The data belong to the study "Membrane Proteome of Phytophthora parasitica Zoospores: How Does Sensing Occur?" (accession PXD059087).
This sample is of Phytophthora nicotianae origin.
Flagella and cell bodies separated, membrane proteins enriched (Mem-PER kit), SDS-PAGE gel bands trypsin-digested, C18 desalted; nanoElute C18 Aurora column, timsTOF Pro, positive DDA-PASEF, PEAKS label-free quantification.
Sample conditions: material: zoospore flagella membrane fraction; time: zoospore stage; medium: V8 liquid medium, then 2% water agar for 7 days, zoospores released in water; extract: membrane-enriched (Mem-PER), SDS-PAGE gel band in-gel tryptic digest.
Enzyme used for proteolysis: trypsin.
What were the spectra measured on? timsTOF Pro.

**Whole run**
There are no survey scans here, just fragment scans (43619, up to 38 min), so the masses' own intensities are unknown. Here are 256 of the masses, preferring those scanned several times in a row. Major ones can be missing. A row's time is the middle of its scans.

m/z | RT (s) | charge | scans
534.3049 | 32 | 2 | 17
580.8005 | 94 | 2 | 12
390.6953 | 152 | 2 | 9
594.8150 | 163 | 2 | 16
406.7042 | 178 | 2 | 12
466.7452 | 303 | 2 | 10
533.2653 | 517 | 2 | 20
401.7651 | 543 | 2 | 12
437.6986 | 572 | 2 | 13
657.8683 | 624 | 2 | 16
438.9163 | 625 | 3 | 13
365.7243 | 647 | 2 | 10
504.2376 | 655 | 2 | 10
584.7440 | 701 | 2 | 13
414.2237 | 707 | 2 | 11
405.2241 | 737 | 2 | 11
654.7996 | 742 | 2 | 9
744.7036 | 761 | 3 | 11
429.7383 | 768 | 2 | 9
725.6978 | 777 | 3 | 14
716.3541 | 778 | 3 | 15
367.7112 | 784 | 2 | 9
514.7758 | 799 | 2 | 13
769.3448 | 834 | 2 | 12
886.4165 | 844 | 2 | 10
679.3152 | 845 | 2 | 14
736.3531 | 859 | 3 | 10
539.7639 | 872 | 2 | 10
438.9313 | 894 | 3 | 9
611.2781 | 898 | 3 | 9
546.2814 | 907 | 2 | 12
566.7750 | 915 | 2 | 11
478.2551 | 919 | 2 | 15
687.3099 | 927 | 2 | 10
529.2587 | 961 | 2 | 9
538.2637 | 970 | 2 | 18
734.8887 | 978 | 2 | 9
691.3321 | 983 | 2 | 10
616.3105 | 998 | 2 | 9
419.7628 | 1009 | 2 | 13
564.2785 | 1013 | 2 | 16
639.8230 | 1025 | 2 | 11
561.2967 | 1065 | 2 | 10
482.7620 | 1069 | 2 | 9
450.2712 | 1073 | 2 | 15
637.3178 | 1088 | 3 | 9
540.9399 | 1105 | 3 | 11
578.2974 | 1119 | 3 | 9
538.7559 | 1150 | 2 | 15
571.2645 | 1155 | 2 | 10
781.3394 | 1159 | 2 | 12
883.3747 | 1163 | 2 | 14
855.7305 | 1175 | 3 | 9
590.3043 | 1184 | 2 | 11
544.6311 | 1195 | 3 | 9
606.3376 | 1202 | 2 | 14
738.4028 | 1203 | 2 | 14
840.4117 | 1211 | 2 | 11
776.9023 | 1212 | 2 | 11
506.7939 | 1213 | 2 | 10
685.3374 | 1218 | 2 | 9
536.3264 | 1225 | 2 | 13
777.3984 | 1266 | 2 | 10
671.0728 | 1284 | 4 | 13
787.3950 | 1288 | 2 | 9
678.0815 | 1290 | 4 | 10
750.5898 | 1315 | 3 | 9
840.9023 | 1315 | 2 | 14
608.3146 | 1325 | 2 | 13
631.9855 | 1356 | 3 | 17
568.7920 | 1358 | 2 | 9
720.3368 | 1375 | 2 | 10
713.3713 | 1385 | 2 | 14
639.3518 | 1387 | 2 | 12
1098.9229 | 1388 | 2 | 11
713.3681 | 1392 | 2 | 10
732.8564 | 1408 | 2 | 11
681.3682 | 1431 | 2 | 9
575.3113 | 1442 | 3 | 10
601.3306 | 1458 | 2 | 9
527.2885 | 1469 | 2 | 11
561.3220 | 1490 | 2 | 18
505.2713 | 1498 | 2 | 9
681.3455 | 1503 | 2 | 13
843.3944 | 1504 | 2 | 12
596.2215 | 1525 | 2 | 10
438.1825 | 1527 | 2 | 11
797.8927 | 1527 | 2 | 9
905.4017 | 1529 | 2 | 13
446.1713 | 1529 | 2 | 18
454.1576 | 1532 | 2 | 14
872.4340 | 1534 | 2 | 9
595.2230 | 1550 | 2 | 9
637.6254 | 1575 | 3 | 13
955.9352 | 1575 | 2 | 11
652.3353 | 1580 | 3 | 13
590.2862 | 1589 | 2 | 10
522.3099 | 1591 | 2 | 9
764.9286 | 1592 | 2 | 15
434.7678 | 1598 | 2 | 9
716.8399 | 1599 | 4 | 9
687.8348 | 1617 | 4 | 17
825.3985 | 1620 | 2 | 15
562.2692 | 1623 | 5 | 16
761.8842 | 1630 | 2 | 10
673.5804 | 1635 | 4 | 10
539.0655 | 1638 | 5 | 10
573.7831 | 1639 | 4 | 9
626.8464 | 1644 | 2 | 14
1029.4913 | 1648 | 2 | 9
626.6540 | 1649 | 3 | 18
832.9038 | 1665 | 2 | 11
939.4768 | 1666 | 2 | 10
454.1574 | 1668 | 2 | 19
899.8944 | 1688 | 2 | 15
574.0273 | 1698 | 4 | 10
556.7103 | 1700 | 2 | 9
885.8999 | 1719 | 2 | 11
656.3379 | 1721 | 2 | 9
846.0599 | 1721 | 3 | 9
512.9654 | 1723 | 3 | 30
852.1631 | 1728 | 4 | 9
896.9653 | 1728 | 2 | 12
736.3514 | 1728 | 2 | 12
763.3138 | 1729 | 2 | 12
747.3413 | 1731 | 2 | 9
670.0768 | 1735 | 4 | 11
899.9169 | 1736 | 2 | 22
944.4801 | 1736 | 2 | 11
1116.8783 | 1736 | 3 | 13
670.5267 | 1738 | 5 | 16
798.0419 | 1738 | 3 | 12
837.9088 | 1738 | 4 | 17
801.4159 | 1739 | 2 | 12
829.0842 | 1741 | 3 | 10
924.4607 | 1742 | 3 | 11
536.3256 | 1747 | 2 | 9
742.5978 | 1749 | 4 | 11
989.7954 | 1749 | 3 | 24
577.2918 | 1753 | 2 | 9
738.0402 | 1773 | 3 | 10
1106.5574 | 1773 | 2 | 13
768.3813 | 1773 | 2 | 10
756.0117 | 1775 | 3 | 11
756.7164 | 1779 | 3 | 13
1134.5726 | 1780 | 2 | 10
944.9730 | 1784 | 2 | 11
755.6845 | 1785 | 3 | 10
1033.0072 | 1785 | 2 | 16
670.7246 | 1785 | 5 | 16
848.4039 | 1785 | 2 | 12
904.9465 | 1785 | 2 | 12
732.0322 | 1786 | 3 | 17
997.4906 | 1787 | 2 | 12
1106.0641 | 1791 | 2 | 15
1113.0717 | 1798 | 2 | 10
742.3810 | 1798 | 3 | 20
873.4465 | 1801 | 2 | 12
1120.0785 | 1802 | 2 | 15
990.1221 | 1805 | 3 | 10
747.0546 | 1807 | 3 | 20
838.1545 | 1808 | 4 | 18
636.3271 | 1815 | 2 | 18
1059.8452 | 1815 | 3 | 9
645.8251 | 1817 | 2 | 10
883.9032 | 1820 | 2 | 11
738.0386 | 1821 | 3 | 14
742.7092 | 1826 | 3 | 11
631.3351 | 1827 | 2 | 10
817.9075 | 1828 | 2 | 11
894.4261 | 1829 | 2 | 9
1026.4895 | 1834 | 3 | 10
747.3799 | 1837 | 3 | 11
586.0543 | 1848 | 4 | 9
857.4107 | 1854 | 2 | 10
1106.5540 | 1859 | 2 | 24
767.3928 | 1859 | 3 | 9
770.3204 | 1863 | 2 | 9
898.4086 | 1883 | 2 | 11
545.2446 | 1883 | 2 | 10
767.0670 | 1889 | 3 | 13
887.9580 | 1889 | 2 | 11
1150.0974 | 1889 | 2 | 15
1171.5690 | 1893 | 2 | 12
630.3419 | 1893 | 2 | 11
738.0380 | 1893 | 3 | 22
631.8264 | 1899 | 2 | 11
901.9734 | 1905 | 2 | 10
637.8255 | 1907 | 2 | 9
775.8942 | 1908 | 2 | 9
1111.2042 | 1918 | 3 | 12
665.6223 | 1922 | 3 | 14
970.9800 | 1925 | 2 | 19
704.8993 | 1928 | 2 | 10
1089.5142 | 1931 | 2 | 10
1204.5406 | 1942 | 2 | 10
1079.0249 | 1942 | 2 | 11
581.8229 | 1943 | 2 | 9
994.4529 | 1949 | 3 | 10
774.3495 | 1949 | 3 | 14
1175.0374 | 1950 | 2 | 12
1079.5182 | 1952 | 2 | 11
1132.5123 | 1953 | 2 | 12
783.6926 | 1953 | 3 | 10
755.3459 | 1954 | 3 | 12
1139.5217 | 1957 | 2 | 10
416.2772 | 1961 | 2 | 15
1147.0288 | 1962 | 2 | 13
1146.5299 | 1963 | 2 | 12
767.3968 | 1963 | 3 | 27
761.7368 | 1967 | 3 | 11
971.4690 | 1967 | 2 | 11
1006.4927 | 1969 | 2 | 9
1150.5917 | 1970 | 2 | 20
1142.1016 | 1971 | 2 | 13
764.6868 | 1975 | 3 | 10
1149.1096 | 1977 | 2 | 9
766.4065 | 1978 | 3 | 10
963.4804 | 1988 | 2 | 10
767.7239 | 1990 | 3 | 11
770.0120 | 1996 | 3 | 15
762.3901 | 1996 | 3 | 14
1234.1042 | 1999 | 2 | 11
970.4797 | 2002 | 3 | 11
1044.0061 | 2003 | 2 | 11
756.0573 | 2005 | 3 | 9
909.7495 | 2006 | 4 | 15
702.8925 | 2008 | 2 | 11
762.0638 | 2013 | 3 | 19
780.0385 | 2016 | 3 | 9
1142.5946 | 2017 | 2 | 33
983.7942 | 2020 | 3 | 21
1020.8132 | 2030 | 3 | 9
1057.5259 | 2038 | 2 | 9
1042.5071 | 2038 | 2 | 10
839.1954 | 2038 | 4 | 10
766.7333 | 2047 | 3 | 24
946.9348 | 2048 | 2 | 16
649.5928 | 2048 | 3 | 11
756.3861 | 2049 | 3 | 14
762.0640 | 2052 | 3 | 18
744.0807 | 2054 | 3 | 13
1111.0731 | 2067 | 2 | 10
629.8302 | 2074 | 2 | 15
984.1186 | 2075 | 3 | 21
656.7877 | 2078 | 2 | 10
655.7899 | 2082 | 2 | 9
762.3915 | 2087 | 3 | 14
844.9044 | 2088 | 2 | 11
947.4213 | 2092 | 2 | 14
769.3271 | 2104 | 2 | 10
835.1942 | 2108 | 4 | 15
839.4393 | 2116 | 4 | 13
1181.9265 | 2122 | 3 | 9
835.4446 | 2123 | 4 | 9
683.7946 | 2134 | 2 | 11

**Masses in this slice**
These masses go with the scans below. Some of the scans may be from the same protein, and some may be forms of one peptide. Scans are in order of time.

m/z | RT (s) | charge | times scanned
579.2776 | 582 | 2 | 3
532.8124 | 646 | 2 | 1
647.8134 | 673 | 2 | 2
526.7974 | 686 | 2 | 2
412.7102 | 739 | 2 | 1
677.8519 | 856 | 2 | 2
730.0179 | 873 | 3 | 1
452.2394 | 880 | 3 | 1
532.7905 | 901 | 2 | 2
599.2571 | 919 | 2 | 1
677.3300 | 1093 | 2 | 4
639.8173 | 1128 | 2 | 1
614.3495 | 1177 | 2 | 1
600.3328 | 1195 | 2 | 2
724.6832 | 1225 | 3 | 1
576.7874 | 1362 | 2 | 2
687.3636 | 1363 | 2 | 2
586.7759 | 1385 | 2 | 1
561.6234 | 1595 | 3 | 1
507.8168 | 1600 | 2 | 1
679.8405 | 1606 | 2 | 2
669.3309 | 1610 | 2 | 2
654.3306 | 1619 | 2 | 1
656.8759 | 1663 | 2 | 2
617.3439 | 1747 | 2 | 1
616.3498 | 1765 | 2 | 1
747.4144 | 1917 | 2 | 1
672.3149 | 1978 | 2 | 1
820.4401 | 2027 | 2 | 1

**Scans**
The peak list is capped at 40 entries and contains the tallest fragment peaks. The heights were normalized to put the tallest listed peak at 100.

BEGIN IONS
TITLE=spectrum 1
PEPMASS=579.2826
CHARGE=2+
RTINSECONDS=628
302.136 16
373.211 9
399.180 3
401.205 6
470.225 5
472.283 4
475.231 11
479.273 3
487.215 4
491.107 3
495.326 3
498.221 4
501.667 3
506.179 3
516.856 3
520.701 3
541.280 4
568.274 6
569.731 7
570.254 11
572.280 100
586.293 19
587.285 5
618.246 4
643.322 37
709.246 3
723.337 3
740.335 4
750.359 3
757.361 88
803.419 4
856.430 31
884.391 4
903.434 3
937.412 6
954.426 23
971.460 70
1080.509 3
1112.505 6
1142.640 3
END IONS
Labelled peaks: 475.231 y5 | 572.280 y6 | 643.322 y7 | 757.361 y8 | 856.430 y9 | 971.460 y10 | 302.136 b3 | 401.205 b4 | 586.293 b6 | 740.335 y8-NH3 | 954.426 y10-NH3 | 498.221 b5-NH3 | 568.274 b6-H2O | 723.337 b8-NH3 | 373.211 a4
Peptide: SVDVNAPGAGDR, high
Protein: Ankyrin-2 (AM587_10008838, W2ISL3)

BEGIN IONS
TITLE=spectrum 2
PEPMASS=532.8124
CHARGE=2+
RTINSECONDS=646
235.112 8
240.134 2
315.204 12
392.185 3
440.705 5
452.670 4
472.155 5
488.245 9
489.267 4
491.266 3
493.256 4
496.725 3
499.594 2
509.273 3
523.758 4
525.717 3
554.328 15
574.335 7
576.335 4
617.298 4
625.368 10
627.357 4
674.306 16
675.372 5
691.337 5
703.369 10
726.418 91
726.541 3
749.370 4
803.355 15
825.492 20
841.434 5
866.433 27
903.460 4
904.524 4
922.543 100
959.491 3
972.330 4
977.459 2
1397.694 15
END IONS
Labelled peaks: 315.204 y3 | 554.328 y6 | 625.368 y7 | 726.418 y8 | 825.492 y9 | 922.543 y10 | 240.134 b3 | 904.524 y10-H2O
Peptide: AAPVTAPAAPAK, high
Protein: FYVE-type domain-containing protein (L914_18466, W2MDS6)

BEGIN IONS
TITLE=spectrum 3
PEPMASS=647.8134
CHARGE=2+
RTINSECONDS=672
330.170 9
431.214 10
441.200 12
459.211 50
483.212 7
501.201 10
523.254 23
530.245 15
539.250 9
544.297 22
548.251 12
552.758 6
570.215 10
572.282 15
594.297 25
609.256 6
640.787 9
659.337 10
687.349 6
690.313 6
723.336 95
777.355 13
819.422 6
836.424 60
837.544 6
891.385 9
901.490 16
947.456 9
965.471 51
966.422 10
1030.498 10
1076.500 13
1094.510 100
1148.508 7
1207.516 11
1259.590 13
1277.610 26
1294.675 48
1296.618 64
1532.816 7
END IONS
Labelled peaks: 523.254 y4 | 594.297 y5 | 723.336 y6 | 836.424 y7 | 965.471 y8 | 1094.510 y9 | 330.170 b3 | 459.211 b4 | 572.282 b5 | 1148.508 b10 | 659.337 y6-CH4SO | 947.456 y8-H2O | 1076.500 y9-H2O | 539.250 y9-NH3++ | 441.200 b4-H2O | 431.214 a4 | 544.297 a5
Peptide: TVEEIEATM(ox)QK, high
Protein: Xaa-Pro dipeptidase (L914_03469, W2NWY9)

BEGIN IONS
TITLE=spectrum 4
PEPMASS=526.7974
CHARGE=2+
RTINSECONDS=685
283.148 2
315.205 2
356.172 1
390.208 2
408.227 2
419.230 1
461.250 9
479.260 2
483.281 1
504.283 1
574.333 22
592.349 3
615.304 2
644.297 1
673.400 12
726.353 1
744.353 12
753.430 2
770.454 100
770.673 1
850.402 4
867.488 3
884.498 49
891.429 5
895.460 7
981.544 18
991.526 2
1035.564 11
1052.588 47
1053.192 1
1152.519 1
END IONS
Labelled peaks: 390.208 y3 | 461.250 y4 | 574.333 y5 | 673.400 y6 | 770.454 y7 | 884.498 y8 | 981.544 y9 | 479.260 b5 | 592.349 b6 | 753.430 y7-NH3 | 1052.588 p | 408.227 PNPV internal
Peptide: APNPVLAQSR, high
Protein: 60S ribosomal protein L18a (L914_19553, W2M9W2)

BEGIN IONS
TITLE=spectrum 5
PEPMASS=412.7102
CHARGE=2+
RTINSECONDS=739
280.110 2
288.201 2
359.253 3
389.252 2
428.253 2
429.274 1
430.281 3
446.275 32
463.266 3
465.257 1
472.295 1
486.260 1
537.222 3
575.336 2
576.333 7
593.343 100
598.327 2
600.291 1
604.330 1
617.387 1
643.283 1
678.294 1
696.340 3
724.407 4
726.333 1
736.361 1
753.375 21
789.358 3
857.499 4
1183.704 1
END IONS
Labelled peaks: 288.201 y2 | 389.252 y3 | 446.275 y4 | 593.343 y5 | 753.375 y6 | 575.336 y5-H2O
Peptide: AC(cam)FGTIR, fairly high
Protein: Serine protease (AM587_10002410, W2H5E9)

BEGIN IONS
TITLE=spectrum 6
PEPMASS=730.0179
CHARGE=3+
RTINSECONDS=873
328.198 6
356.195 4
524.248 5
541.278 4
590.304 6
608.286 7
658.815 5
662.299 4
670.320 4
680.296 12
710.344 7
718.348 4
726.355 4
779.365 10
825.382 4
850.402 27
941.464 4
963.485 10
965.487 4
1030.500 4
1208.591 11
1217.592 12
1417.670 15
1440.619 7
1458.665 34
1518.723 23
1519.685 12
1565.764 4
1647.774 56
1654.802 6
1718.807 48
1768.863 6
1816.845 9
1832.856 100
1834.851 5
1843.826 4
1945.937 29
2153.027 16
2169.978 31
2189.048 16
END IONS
Labelled peaks: 726.355 y8 | 608.286 y13++ | 658.815 y14++ | 1417.670 y15 | 1518.723 y16 | 1647.774 y17 | 1718.807 y18 | 1832.856 y19 | 1945.937 y20 | 356.195 b4 | 541.278 b6 | 670.320 b7 | 1030.500 b11 | 1654.802 y18-CH4SO | 1768.863 y19-CH4SO | 524.248 b6-NH3 | 328.198 a4
Peptide: GANINAETTTGM(ox)TALHGAAEGGK, fairly high
Protein: Ankyrin-2 (AM587_10008838, W2ISL3)

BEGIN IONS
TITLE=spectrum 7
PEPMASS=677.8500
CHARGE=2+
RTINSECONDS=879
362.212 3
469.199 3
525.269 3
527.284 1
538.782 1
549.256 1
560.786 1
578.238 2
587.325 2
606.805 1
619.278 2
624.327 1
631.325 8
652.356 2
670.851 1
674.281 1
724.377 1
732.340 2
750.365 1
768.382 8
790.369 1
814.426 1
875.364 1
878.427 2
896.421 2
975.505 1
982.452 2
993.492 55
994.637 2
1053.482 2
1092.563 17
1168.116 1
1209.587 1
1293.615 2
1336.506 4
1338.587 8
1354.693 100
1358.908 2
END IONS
Labelled peaks: 631.325 y6 | 768.382 y7 | 896.421 y8 | 993.492 y9 | 1092.563 y10 | 362.212 b3 | 587.325 b5 | 724.377 b6 | 750.365 y7-H2O | 878.427 y8-H2O | 1354.693 p
Peptide: VYVPQHPSGWGK, fairly high
Protein: Serine protease (AM587_10002410, W2H5E9)

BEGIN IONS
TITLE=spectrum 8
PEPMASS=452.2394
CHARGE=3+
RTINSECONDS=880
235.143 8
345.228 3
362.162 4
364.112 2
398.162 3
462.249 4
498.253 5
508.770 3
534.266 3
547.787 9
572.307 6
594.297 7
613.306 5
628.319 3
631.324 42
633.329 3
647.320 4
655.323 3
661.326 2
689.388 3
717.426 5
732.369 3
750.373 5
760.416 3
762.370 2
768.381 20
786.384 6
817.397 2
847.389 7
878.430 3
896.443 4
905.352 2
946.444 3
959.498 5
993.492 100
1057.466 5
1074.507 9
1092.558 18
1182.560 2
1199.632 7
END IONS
The same neutral mass as scan 7, at another charge and at about the same time. The peaks in common include that scan's y6, y7, y9 and y10.
Labelled peaks: 534.266 y5 | 631.324 y6 | 768.381 y7 | 896.443 y8 | 993.492 y9 | 1092.558 y10 | 628.319 y11++ | 613.306 y6-H2O | 750.373 y7-H2O | 878.430 y8-H2O | 235.143 a2 | 462.249 VPQH internal
Peptide: VYVPQHPSGWGK, high
Protein: Serine protease (AM587_10002410, W2H5E9)

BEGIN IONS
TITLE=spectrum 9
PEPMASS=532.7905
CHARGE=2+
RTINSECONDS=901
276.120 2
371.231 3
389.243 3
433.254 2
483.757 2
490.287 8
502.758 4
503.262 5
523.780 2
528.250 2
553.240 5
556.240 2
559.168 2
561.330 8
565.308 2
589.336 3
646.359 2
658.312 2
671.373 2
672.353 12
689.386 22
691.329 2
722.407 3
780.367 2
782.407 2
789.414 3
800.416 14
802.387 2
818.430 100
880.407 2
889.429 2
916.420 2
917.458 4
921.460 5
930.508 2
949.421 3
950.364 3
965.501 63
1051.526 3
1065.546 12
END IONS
Labelled peaks: 389.243 y3 | 490.287 y4 | 561.330 y5 | 689.386 y6 | 818.430 y7 | 965.501 y8 | 789.414 b7 | 371.231 y3-H2O | 671.373 y6-H2O | 672.353 y6-NH3 | 800.416 y7-H2O | 658.312 b6-H2O | 523.780 p-H2O++
Peptide: VFEQATLEK, high
Protein: Clathrin light chain (AM587_10017172, W2IVN8)

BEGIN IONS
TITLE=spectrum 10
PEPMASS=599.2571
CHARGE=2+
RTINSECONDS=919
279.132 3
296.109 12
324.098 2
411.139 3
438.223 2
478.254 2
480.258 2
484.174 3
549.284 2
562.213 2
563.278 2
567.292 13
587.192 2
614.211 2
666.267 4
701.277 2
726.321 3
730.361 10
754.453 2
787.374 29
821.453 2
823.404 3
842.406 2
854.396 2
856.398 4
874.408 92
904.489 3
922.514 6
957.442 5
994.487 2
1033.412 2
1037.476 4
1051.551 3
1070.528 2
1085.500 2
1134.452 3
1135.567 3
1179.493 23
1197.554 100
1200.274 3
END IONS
Labelled peaks: 480.258 y4 | 567.292 y5 | 730.361 y6 | 787.374 y7 | 874.408 y8 | 1037.476 y9 | 324.098 b2 | 411.139 b3 | 549.284 y5-H2O | 856.398 y8-H2O | 296.109 a2
Peptide: C(cam)YSGYSSAFR, high
Protein: Serine protease (AM587_10002410, W2H5E9)

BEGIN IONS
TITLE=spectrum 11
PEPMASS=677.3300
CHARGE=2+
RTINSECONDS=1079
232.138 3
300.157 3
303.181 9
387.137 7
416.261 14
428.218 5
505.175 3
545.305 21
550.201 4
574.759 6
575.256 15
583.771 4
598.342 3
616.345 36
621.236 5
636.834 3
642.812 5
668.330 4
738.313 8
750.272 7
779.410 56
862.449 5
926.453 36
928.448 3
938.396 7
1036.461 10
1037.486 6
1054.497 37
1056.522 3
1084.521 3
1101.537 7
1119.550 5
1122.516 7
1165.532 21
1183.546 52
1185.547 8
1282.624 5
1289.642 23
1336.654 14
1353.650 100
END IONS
Labelled peaks: 232.138 y2 | 303.181 y3 | 416.261 y4 | 545.305 y5 | 616.345 y6 | 779.410 y7 | 926.453 y8 | 1054.497 y9 | 1183.546 y10 | 1282.624 y11 | 300.157 b3 | 428.218 b4 | 575.256 b5 | 738.313 b6 | 938.396 b8 | 1122.516 b10 | 598.342 y6-H2O | 862.449 y8-CH4SO | 1037.486 y9-NH3 | 1119.550 y10-CH4SO | 1165.532 y10-H2O | 583.771 y10-NH3++ | 668.330 p-H2O++ | 1353.650 p
Peptide: AVEQM(ox)YAELAGR, high
Protein: 60S ribosomal protein L18a (L914_19553, W2M9W2)

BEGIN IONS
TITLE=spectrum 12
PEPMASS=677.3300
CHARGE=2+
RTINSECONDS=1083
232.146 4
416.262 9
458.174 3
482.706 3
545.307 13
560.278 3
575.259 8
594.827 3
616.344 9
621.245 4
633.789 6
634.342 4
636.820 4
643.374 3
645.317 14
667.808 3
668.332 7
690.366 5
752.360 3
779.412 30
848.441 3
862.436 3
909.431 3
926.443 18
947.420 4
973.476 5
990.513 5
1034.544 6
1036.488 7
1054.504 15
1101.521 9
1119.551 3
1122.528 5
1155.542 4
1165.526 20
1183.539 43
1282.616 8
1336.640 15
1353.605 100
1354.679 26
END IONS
The same precursor as scan 11 and at about the same time. Shared peaks include that scan's y4, y5, y6, y7, y8, y9, y10 and y11.
Labelled peaks: 232.146 y2 | 416.262 y4 | 545.307 y5 | 616.344 y6 | 779.412 y7 | 926.443 y8 | 1054.504 y9 | 1183.539 y10 | 1282.616 y11 | 575.259 b5 | 1122.528 b10 | 909.431 y8-NH3 | 1036.488 y9-H2O | 1119.551 y10-CH4SO | 1165.526 y10-H2O | 668.332 p-H2O++
Peptide: AVEQM(ox)YAELAGR, high
Protein: 60S ribosomal protein L18a (L914_19553, W2M9W2)

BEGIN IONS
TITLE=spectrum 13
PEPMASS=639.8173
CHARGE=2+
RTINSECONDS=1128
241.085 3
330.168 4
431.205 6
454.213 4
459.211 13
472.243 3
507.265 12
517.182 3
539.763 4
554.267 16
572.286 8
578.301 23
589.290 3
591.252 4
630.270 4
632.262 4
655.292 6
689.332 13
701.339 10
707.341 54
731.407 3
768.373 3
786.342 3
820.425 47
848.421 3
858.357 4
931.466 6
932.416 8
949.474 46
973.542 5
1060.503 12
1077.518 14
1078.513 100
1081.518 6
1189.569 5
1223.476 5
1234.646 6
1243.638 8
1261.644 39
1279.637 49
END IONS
Against scan 3, the neutral mass is about 15.99 Da lighter. Shared peaks include that scan's b3, b4 and b5. Moved by the same mass: scan 3's y4 to 507.265, y5 to 578.301, y6 to 707.341, y7 to 820.425, y8 to 949.474.
Labelled peaks: 507.265 y4 | 578.301 y5 | 707.341 y6 | 820.425 y7 | 949.474 y8 | 1078.513 y9 | 539.763 y9++ | 589.290 y10++ | 330.168 b3 | 459.211 b4 | 572.286 b5 | 701.339 b6 | 689.332 y6-H2O | 931.466 y8-H2O | 1060.503 y9-H2O
Peptide: TVEEIEATMQK, high
Protein: Xaa-Pro dipeptidase (L914_03469, W2NWY9)

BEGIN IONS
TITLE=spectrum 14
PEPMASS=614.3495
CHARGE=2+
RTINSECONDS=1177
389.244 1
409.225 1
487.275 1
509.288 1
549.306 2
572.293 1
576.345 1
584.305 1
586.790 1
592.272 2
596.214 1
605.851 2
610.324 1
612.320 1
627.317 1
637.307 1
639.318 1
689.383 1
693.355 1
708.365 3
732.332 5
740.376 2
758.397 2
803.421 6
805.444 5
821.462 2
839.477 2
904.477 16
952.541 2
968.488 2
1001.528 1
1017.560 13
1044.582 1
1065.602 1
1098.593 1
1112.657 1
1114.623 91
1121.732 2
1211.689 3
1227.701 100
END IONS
Labelled peaks: 389.244 y3 | 689.383 y6 | 803.421 y7 | 904.477 y8 | 1017.560 y9 | 509.288 y9++ | 1114.623 y10 | 839.477 b8 | 952.541 b9 | 549.306 y10-NH3++ | 821.462 b8-H2O | 1227.701 p
Peptide: IPLTNNSVIEK, high
Protein: 60S ribosomal protein L7 (AM587_10014575, A0A0W8C759)

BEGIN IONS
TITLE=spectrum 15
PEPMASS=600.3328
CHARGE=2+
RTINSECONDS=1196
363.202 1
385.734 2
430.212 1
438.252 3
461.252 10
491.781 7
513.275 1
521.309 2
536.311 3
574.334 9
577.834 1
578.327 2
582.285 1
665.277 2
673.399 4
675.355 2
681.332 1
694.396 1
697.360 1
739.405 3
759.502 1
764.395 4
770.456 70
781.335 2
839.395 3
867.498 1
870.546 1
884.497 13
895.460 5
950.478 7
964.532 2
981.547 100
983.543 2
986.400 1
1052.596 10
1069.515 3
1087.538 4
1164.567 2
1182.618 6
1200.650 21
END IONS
Relative to scan 4, this peptide measures about 147.07 Da heavier. Shared peaks include that scan's y4, y5, y6, y7, y8 and y9. Shifted by that mass: that scan's b6 to 739.405 (b7 here).
Labelled peaks: 461.252 y4 | 574.334 y5 | 673.399 y6 | 770.456 y7 | 385.734 y7++ | 884.497 y8 | 981.547 y9 | 1052.596 y10 | 430.212 b4 | 739.405 b7 | 964.532 y9-NH3 | 521.309 PNPVL internal
Peptide: FAPNPVLAQSR, high
Protein: 60S ribosomal protein L18a (L914_19553, W2M9W2)

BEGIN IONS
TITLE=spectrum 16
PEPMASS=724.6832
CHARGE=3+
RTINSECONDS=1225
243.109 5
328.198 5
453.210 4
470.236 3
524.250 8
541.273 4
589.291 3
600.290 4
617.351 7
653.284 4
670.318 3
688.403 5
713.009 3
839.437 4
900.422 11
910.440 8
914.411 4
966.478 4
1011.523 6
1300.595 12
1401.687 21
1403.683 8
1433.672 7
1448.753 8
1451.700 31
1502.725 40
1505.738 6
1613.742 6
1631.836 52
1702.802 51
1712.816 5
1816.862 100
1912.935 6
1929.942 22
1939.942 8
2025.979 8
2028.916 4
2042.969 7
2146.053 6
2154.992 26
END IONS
Compared with scan 6, this peptide measures about 16.00 Da lighter. The peaks in common include scan 6's b6 and b7. Moved by the same mass, divided by the ion's charge: that scan's y13++ to 600.290, y15 to 1401.687, y16 to 1502.725, y18 to 1702.802, y19 to 1816.862.
Labelled peaks: 589.291 y7 | 839.437 y9 | 1011.523 y11 | 600.290 y13++ | 1401.687 y15 | 1502.725 y16 | 1702.802 y18 | 1816.862 y19 | 1929.942 y20 | 243.109 b3 | 470.236 b5 | 541.273 b6 | 670.318 b7 | 1613.742 y17-H2O | 900.422 y19-NH3++ | 1912.935 y20-NH3 | 2025.979 y21-H2O | 453.210 b5-NH3 | 524.250 b6-NH3 | 653.284 b7-NH3
Peptide: GANINAETTTGMTALHGAAEGGK, fairly high
Protein: Ankyrin-2 (AM587_10008838, W2ISL3)

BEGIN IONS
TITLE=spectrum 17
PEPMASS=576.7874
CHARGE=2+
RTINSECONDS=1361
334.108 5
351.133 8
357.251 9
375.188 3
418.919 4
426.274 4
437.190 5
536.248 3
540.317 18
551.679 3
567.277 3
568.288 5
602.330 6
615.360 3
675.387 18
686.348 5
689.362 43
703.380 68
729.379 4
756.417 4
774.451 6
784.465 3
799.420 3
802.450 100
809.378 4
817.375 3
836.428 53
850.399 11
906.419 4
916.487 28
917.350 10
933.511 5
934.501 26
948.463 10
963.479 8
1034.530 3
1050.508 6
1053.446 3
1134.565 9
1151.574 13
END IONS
Labelled peaks: 602.330 y5 | 689.362 y6 | 836.428 y7 | 1050.508 y9 | 906.419 b8 | 567.277 p-H2O++ | 1151.574 p
Peptide: TDVFSDQLAR picked at isotope +1, high
Protein: FYVE-type domain-containing protein (L914_18466, W2MDS6)

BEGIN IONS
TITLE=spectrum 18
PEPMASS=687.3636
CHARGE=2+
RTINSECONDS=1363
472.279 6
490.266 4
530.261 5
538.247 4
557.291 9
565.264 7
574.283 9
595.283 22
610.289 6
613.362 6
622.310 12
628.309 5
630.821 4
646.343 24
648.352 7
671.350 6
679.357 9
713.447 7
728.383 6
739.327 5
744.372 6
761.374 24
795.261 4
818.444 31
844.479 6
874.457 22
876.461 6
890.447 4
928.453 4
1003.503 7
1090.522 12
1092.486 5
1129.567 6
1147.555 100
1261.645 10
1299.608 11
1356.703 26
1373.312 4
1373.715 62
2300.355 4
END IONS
Labelled peaks: 646.343 y6 | 761.374 y7 | 874.457 y8 | 1003.503 y9 | 1090.522 y10 | 1147.555 y11 | 574.283 y11++ | 630.821 y12++ | 613.362 b6 | 728.383 b7 | 622.310 y12-NH3++
Peptide: IIGSELDPTEATK, high
Protein: GAF domain-containing protein (L915_06285, W2LG17)

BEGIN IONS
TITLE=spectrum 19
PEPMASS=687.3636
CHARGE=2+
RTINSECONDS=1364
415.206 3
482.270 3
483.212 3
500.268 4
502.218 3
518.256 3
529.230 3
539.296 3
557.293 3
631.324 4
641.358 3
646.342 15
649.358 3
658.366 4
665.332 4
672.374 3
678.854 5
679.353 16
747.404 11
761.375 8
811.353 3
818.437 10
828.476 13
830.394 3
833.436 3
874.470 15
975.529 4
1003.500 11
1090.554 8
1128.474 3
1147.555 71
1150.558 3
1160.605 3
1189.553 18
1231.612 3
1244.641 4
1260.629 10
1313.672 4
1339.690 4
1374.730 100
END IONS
The same precursor as scan 18 and at about the same time. The peaks in common include that scan's y6, y7, y9 and y11.
Labelled peaks: 646.342 y6 | 761.375 y7 | 1003.500 y9 | 1147.555 y11 | 1260.629 y12 | 500.268 b5 | 482.270 b5-H2O | 678.854 p-NH3++
Peptide: IIGSELDPTEATK, high
Protein: GAF domain-containing protein (L915_06285, W2LG17)

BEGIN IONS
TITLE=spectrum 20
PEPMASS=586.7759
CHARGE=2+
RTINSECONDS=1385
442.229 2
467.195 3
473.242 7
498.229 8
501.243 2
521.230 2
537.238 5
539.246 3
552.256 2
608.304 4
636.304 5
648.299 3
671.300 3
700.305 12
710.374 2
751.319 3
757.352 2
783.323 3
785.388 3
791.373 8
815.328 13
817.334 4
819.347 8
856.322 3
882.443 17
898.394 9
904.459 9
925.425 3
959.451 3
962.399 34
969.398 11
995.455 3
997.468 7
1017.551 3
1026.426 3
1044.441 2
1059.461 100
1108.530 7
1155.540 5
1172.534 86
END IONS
Labelled peaks: 537.238 y5 | 700.305 y6 | 815.328 y7 | 962.399 y8 | 1059.461 y9 | 473.242 b4 | 636.304 b5 | 969.398 b8 | 1026.426 b9 | 898.394 y8-CH4SO | 995.455 y9-CH4SO | 521.230 y9-H2O++ | 1172.534 p
Peptide: LPFDYAM(ox)DGK, fairly high
Protein: Ankyrin-2 (AM587_10008838, W2ISL3)

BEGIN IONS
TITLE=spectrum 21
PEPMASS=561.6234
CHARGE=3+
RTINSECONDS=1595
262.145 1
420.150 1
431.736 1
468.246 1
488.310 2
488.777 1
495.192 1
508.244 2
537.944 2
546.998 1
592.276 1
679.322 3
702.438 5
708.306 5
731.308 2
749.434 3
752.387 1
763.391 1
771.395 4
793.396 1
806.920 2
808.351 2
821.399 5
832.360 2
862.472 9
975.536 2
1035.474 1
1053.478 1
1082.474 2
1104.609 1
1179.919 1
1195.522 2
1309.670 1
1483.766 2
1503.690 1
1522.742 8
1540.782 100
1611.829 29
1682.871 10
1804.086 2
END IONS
Labelled peaks: 262.145 y2 | 488.310 y4 | 702.438 y6 | 862.472 y7 | 431.736 y7++ | 975.536 y8 | 1104.609 y9 | 1483.766 y13 | 1540.782 y14 | 1611.829 y15 | 537.944 y15+++ | 708.306 b8 | 821.399 b9 | 1082.474 b11 | 1522.742 y14-H2O | 793.396 a9 | 1682.871 p
Peptide: AAGGNHAELC(cam)TLLLDK, high
Protein: Ankyrin-2 (AM587_10008838, W2ISL3)

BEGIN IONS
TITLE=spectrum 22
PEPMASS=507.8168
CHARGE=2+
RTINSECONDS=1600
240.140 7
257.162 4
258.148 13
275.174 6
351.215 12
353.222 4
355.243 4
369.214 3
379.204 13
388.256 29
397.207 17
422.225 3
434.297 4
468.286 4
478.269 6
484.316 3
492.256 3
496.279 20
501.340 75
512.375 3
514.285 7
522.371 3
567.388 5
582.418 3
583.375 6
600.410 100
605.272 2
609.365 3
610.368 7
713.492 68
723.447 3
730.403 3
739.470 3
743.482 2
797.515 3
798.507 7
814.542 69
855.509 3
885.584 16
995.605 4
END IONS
Labelled peaks: 275.174 y2 | 388.256 y3 | 501.340 y4 | 600.410 y5 | 713.492 y6 | 814.542 y7 | 885.584 y8 | 514.285 b5 | 257.162 y2-H2O | 258.148 y2-NH3 | 484.316 y4-NH3 | 797.515 y7-NH3 | 397.207 b4-H2O | 496.279 b5-H2O | 609.365 b6-H2O
Peptide: EATLVLLQK, high
Protein: Ankyrin-2 (AM587_10008838, W2ISL3)

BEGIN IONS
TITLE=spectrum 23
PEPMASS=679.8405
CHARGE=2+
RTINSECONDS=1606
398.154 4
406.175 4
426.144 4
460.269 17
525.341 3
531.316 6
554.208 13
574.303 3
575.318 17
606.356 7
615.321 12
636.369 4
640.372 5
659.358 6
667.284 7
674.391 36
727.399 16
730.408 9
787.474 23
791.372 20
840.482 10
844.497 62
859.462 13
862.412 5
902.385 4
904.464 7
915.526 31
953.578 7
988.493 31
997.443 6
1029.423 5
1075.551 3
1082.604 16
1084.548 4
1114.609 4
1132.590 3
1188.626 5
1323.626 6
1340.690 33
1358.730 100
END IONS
Labelled peaks: 575.318 y5 | 674.391 y6 | 787.474 y7 | 844.497 y8 | 915.526 y9 | 1075.551 y10 | 1132.590 y11 | 615.321 y12++ | 426.144 b4-H2O | 554.208 b6-H2O | 667.284 b7-H2O
Peptide: EPGC(cam)AGLVDLATR, high
Protein: Xaa-Pro dipeptidase (L914_03469, W2NWY9)
Another precursor seems to contribute: FKELISDLPAPK (2+), giving 525.341 y5 | 640.372 y6 | 727.399 y7 | 953.578 y9

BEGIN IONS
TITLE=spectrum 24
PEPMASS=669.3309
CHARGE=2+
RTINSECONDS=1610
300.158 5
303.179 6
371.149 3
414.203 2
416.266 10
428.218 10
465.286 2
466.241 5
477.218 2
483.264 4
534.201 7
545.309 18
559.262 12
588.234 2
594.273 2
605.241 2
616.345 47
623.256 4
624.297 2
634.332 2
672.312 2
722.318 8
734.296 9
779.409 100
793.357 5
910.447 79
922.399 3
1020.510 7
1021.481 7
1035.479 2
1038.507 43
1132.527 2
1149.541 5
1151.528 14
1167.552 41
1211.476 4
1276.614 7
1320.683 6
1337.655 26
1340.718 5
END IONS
Compared with scan 11, the neutral mass is about 16.00 Da lighter. Recurring here: scan 11's b3, b4, y3, y4, y5, y6 and y7. Moved by the same mass: scan 11's b5 to 559.262, b6 to 722.318, b8 to 922.399, y8 to 910.447, y9 to 1038.507.
Labelled peaks: 303.179 y3 | 416.266 y4 | 545.309 y5 | 616.345 y6 | 779.409 y7 | 910.447 y8 | 1038.507 y9 | 1167.552 y10 | 300.158 b3 | 428.218 b4 | 559.262 b5 | 722.318 b6 | 793.357 b7 | 922.399 b8 | 1035.479 b9 | 1020.510 y9-H2O | 1021.481 y9-NH3 | 1149.541 y10-H2O | 1337.655 p
Peptide: AVEQMYAELAGR, high
Protein: 60S ribosomal protein L18a (L914_19553, W2M9W2)

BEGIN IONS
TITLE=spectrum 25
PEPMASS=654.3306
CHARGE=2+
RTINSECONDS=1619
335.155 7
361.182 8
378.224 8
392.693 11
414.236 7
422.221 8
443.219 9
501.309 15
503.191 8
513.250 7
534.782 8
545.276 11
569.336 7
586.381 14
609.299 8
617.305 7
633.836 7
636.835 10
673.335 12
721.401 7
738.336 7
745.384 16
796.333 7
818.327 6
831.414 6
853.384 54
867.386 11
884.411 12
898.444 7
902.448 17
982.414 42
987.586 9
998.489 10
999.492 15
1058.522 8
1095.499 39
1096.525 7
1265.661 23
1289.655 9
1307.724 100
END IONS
Labelled peaks: 361.182 y3 | 609.299 y5 | 738.336 y6 | 853.384 y7 | 982.414 y8 | 1095.499 y9
Peptide: LVLEDETFADR, medium or IVLEDETFADR, very low
I/L variants: identical fragment masses.
Protein: Aminopeptidase N (AM587_10005837, A0A0W8CAR2)

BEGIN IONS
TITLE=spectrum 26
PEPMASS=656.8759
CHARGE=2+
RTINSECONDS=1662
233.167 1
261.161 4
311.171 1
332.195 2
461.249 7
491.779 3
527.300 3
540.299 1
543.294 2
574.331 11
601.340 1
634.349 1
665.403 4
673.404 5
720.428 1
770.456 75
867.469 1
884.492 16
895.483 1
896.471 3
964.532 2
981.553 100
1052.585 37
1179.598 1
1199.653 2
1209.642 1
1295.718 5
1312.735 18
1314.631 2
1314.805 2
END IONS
Compared with scan 15, the neutral mass is about 113.09 Da heavier. Shared peaks include scan 15's y4, y5, y6, y7, y8, y9 and y10. Shifted by that mass: that scan's b4 to 543.294 (b5 here).
Labelled peaks: 461.249 y4 | 574.331 y5 | 673.404 y6 | 770.456 y7 | 884.492 y8 | 981.553 y9 | 1052.585 y10 | 1199.653 y11 | 261.161 b2 | 332.195 b3 | 543.294 b5 | 867.469 y8-NH3 | 964.532 y9-NH3 | 233.167 a2 | 1312.735 p | 311.171 NPV internal
Peptide: LFAPNPVLAQSR, high
Protein: 60S ribosomal protein L18a (L914_19553, W2M9W2)

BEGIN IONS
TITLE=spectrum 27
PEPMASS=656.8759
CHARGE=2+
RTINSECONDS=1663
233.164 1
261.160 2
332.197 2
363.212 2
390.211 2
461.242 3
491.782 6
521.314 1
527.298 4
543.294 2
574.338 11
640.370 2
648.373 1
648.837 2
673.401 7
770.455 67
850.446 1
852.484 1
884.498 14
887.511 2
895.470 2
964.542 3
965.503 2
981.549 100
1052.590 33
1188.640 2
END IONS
The same precursor as scan 26 and at about the same time. The peaks in common include scan 26's b3, b5, y5, y6, y7, y8, y9 and y10.
Labelled peaks: 390.211 y3 | 574.338 y5 | 673.401 y6 | 770.455 y7 | 884.498 y8 | 981.549 y9 | 1052.590 y10 | 261.160 b2 | 332.197 b3 | 543.294 b5 | 233.164 a2
Peptide: LFAPNPVLAQSR, high
Protein: 60S ribosomal protein L18a (L914_19553, W2M9W2)

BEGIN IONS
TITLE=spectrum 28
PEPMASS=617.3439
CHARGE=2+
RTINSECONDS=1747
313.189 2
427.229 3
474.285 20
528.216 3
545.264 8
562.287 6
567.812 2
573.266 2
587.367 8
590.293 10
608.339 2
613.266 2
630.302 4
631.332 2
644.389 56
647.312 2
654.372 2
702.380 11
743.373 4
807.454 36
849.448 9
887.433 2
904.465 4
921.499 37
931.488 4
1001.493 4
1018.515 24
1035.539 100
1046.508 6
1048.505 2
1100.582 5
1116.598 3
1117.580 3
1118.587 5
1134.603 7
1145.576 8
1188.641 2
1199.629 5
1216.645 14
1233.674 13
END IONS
Labelled peaks: 474.285 y3 | 587.367 y4 | 644.389 y5 | 807.454 y6 | 921.499 y7 | 1035.539 y8 | 1134.603 y9 | 567.812 y9++ | 313.189 b3 | 427.229 b4 | 590.293 b5 | 647.312 b6 | 904.465 y7-NH3 | 1018.515 y8-NH3 | 1117.580 y9-NH3 | 573.266 b5-NH3 | 743.373 b7-NH3 | 608.339 p-H2O++ | 1233.674 p
Peptide: VVNNYGIWIR, high
Protein: 60S ribosomal protein L18a (L914_19553, W2M9W2)

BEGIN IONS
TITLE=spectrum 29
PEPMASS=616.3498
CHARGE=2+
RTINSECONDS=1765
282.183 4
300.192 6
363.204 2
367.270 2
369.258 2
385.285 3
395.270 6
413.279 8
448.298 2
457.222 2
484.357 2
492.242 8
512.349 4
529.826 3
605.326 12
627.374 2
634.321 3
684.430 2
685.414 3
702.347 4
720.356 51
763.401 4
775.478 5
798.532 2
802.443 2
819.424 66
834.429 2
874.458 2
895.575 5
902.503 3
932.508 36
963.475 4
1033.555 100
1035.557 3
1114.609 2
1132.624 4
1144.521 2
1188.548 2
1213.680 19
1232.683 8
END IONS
Labelled peaks: 363.204 y3 | 492.242 y4 | 605.326 y5 | 720.356 y6 | 819.424 y7 | 932.508 y8 | 1033.555 y9 | 1132.624 y10 | 300.192 b3 | 413.279 b4 | 512.349 b5 | 627.374 b6 | 702.347 y6-H2O | 1114.609 y10-H2O | 282.183 b3-H2O | 395.270 b4-H2O | 385.285 a4
Peptide: VVTLVDLETSR, high
Protein: Clathrin light chain (AM587_10017172, W2IVN8)

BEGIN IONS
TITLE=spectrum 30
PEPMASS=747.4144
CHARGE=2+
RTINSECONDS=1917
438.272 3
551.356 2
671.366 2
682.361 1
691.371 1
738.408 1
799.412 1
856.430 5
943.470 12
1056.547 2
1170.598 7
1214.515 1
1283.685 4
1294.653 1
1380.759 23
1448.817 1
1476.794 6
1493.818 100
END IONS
Labelled peaks: 799.412 y6 | 856.430 y7 | 943.470 y8 | 1056.547 y9 | 1170.598 y10 | 1283.685 y11 | 438.272 b4 | 551.356 b5 | 682.361 y12-NH3++ | 738.408 p-H2O++ | 1493.818 p
Peptide: LPINLSGQYGYLR, high
Protein: Serine protease (AM587_10002410, W2H5E9)

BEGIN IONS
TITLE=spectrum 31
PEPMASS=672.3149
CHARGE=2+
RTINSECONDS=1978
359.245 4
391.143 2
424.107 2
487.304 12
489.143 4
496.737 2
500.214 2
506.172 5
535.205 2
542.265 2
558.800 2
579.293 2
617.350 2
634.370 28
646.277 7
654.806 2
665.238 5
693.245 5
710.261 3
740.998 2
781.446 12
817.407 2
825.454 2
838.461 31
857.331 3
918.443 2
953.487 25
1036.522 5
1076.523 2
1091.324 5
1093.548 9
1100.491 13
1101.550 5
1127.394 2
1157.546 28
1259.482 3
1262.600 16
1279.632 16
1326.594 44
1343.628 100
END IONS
Labelled peaks: 359.245 y3 | 487.304 y4 | 634.370 y5 | 781.446 y6 | 838.461 y7 | 953.487 y8 | 1157.546 y10 | 391.143 b3 | 506.172 b4 | 710.261 b6 | 857.331 b7 | 617.350 y5-NH3 | 1036.522 y9-CH4SO | 1093.548 y10-CH4SO | 1343.628 p
Peptide: WGM(ox)DGFFQIAR, high
Protein: Uncharacterized protein (AM588_10007454, A0A0W8DP33)

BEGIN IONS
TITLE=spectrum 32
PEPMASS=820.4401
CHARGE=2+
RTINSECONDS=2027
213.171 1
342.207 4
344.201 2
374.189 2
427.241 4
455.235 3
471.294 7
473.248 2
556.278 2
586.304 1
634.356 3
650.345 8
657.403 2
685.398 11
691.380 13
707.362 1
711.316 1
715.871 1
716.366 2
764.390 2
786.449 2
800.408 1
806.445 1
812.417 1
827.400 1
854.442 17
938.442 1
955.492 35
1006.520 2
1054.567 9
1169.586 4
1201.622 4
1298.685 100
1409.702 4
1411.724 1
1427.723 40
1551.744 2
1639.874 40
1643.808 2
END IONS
Labelled peaks: 471.294 y4 | 634.356 y5 | 691.380 y6 | 854.442 y7 | 955.492 y8 | 1054.567 y9 | 1201.622 y10 | 1298.685 y11 | 1427.723 y12 | 342.207 b3 | 685.398 b6 | 786.449 b7 | 1006.520 b9 | 1169.586 b10 | 1409.702 y12-H2O | 657.403 a6 | 1639.874 p | 344.201 PFV internal
Peptide: LVEPFVTYGYPNLK, high
Protein: 60S ribosomal protein L7 (AM587_10014575, A0A0W8C759)

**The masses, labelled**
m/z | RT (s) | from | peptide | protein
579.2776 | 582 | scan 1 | SVDVNAPGAGDR | Ankyrin-2 (W2ISL3)
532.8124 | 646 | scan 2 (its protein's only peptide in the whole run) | AAPVTAPAAPAK | FYVE-type domain-containing protein (W2MDS6) (rests on one peptide)
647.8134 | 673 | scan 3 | TVEEIEATM(ox)QK | Xaa-Pro dipeptidase (W2NWY9)
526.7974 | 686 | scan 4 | APNPVLAQSR | 60S ribosomal protein L18a (W2M9W2)
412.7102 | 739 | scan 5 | AC(cam)FGTIR | Serine protease (W2H5E9)
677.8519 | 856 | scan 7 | VYVPQHPSGWGK | Serine protease (W2H5E9)
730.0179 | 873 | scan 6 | GANINAETTTGM(ox)TALHGAAEGGK | Ankyrin-2 (W2ISL3)
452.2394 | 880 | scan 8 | VYVPQHPSGWGK | Serine protease (W2H5E9)
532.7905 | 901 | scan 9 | VFEQATLEK | Clathrin light chain (W2IVN8)
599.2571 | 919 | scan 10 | C(cam)YSGYSSAFR | Serine protease (W2H5E9)
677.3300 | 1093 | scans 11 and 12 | AVEQM(ox)YAELAGR | 60S ribosomal protein L18a (W2M9W2)
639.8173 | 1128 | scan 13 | TVEEIEATMQK | Xaa-Pro dipeptidase (W2NWY9)
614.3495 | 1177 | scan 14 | IPLTNNSVIEK | 60S ribosomal protein L7 (A0A0W8C759)
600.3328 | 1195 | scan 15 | FAPNPVLAQSR | 60S ribosomal protein L18a (W2M9W2)
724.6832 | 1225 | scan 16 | GANINAETTTGMTALHGAAEGGK | Ankyrin-2 (W2ISL3)
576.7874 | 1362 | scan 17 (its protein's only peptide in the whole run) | TDVFSDQLAR picked at isotope +1 | FYVE-type domain-containing protein (W2MDS6) (rests on one peptide)
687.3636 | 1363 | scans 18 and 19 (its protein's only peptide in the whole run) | IIGSELDPTEATK | GAF domain-containing protein (W2LG17) (rests on one peptide)
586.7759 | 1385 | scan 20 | LPFDYAM(ox)DGK | Ankyrin-2 (W2ISL3)
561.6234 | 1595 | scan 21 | AAGGNHAELC(cam)TLLLDK | Ankyrin-2 (W2ISL3)
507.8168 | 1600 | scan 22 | EATLVLLQK | Ankyrin-2 (W2ISL3)
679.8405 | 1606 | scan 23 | EPGC(cam)AGLVDLATR | Xaa-Pro dipeptidase (W2NWY9)
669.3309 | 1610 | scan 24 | AVEQMYAELAGR | 60S ribosomal protein L18a (W2M9W2)
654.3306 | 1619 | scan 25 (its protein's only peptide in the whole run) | LVLEDETFADR (I or L uncertain) | Aminopeptidase N (A0A0W8CAR2) (rests on one peptide)
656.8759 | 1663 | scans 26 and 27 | LFAPNPVLAQSR | 60S ribosomal protein L18a (W2M9W2)
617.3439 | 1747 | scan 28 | VVNNYGIWIR | 60S ribosomal protein L18a (W2M9W2)
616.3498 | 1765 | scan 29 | VVTLVDLETSR | Clathrin light chain (W2IVN8)
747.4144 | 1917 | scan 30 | LPINLSGQYGYLR | Serine protease (W2H5E9)
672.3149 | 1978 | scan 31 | WGM(ox)DGFFQIAR | Uncharacterized protein (A0A0W8DP33)
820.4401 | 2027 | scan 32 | LVEPFVTYGYPNLK | 60S ribosomal protein L7 (A0A0W8C759)

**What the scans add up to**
- Scans 1, 6, 16, 20, 21 and 22: 5 peptides of Ankyrin-2 (AM587_10008838, W2ISL3). These scans cover residues 27-38, 44-59, 84-115 and 138-147 of its 171 residues.
- Scans 2 and 17: 2 peptides of FYVE-type domain-containing protein (L914_18466, W2MDS6). These scans cover residues 53-64 and 949-958 of its 1703 residues.
- Scans 3, 13 and 23: 2 peptides of Xaa-Pro dipeptidase (L914_03469, W2NWY9). These scans cover residues 147-159 and 542-552 of its 553 residues.
- Scans 4, 11, 12, 15, 24, 26, 27 and 28: 5 peptides of 60S ribosomal protein L18a (L914_19553, W2M9W2). These scans cover residues 28-39, 70-79 and 101-112 of its 176 residues.
- Scans 5, 7, 8, 10 and 30: 4 peptides of Serine protease (AM587_10002410, W2H5E9). These scans cover residues 184-193, 259-265, 285-297 and 309-320 of its 404 residues.
- Scans 9 and 29: 2 peptides of Clathrin light chain (AM587_10017172, W2IVN8). These scans cover residues 155-163 and 177-187 of its 249 residues.
- Scans 14 and 32: 2 peptides of 60S ribosomal protein L7 (AM587_10014575, A0A0W8C759). These scans cover residues 181-194 and 213-223 of its 294 residues.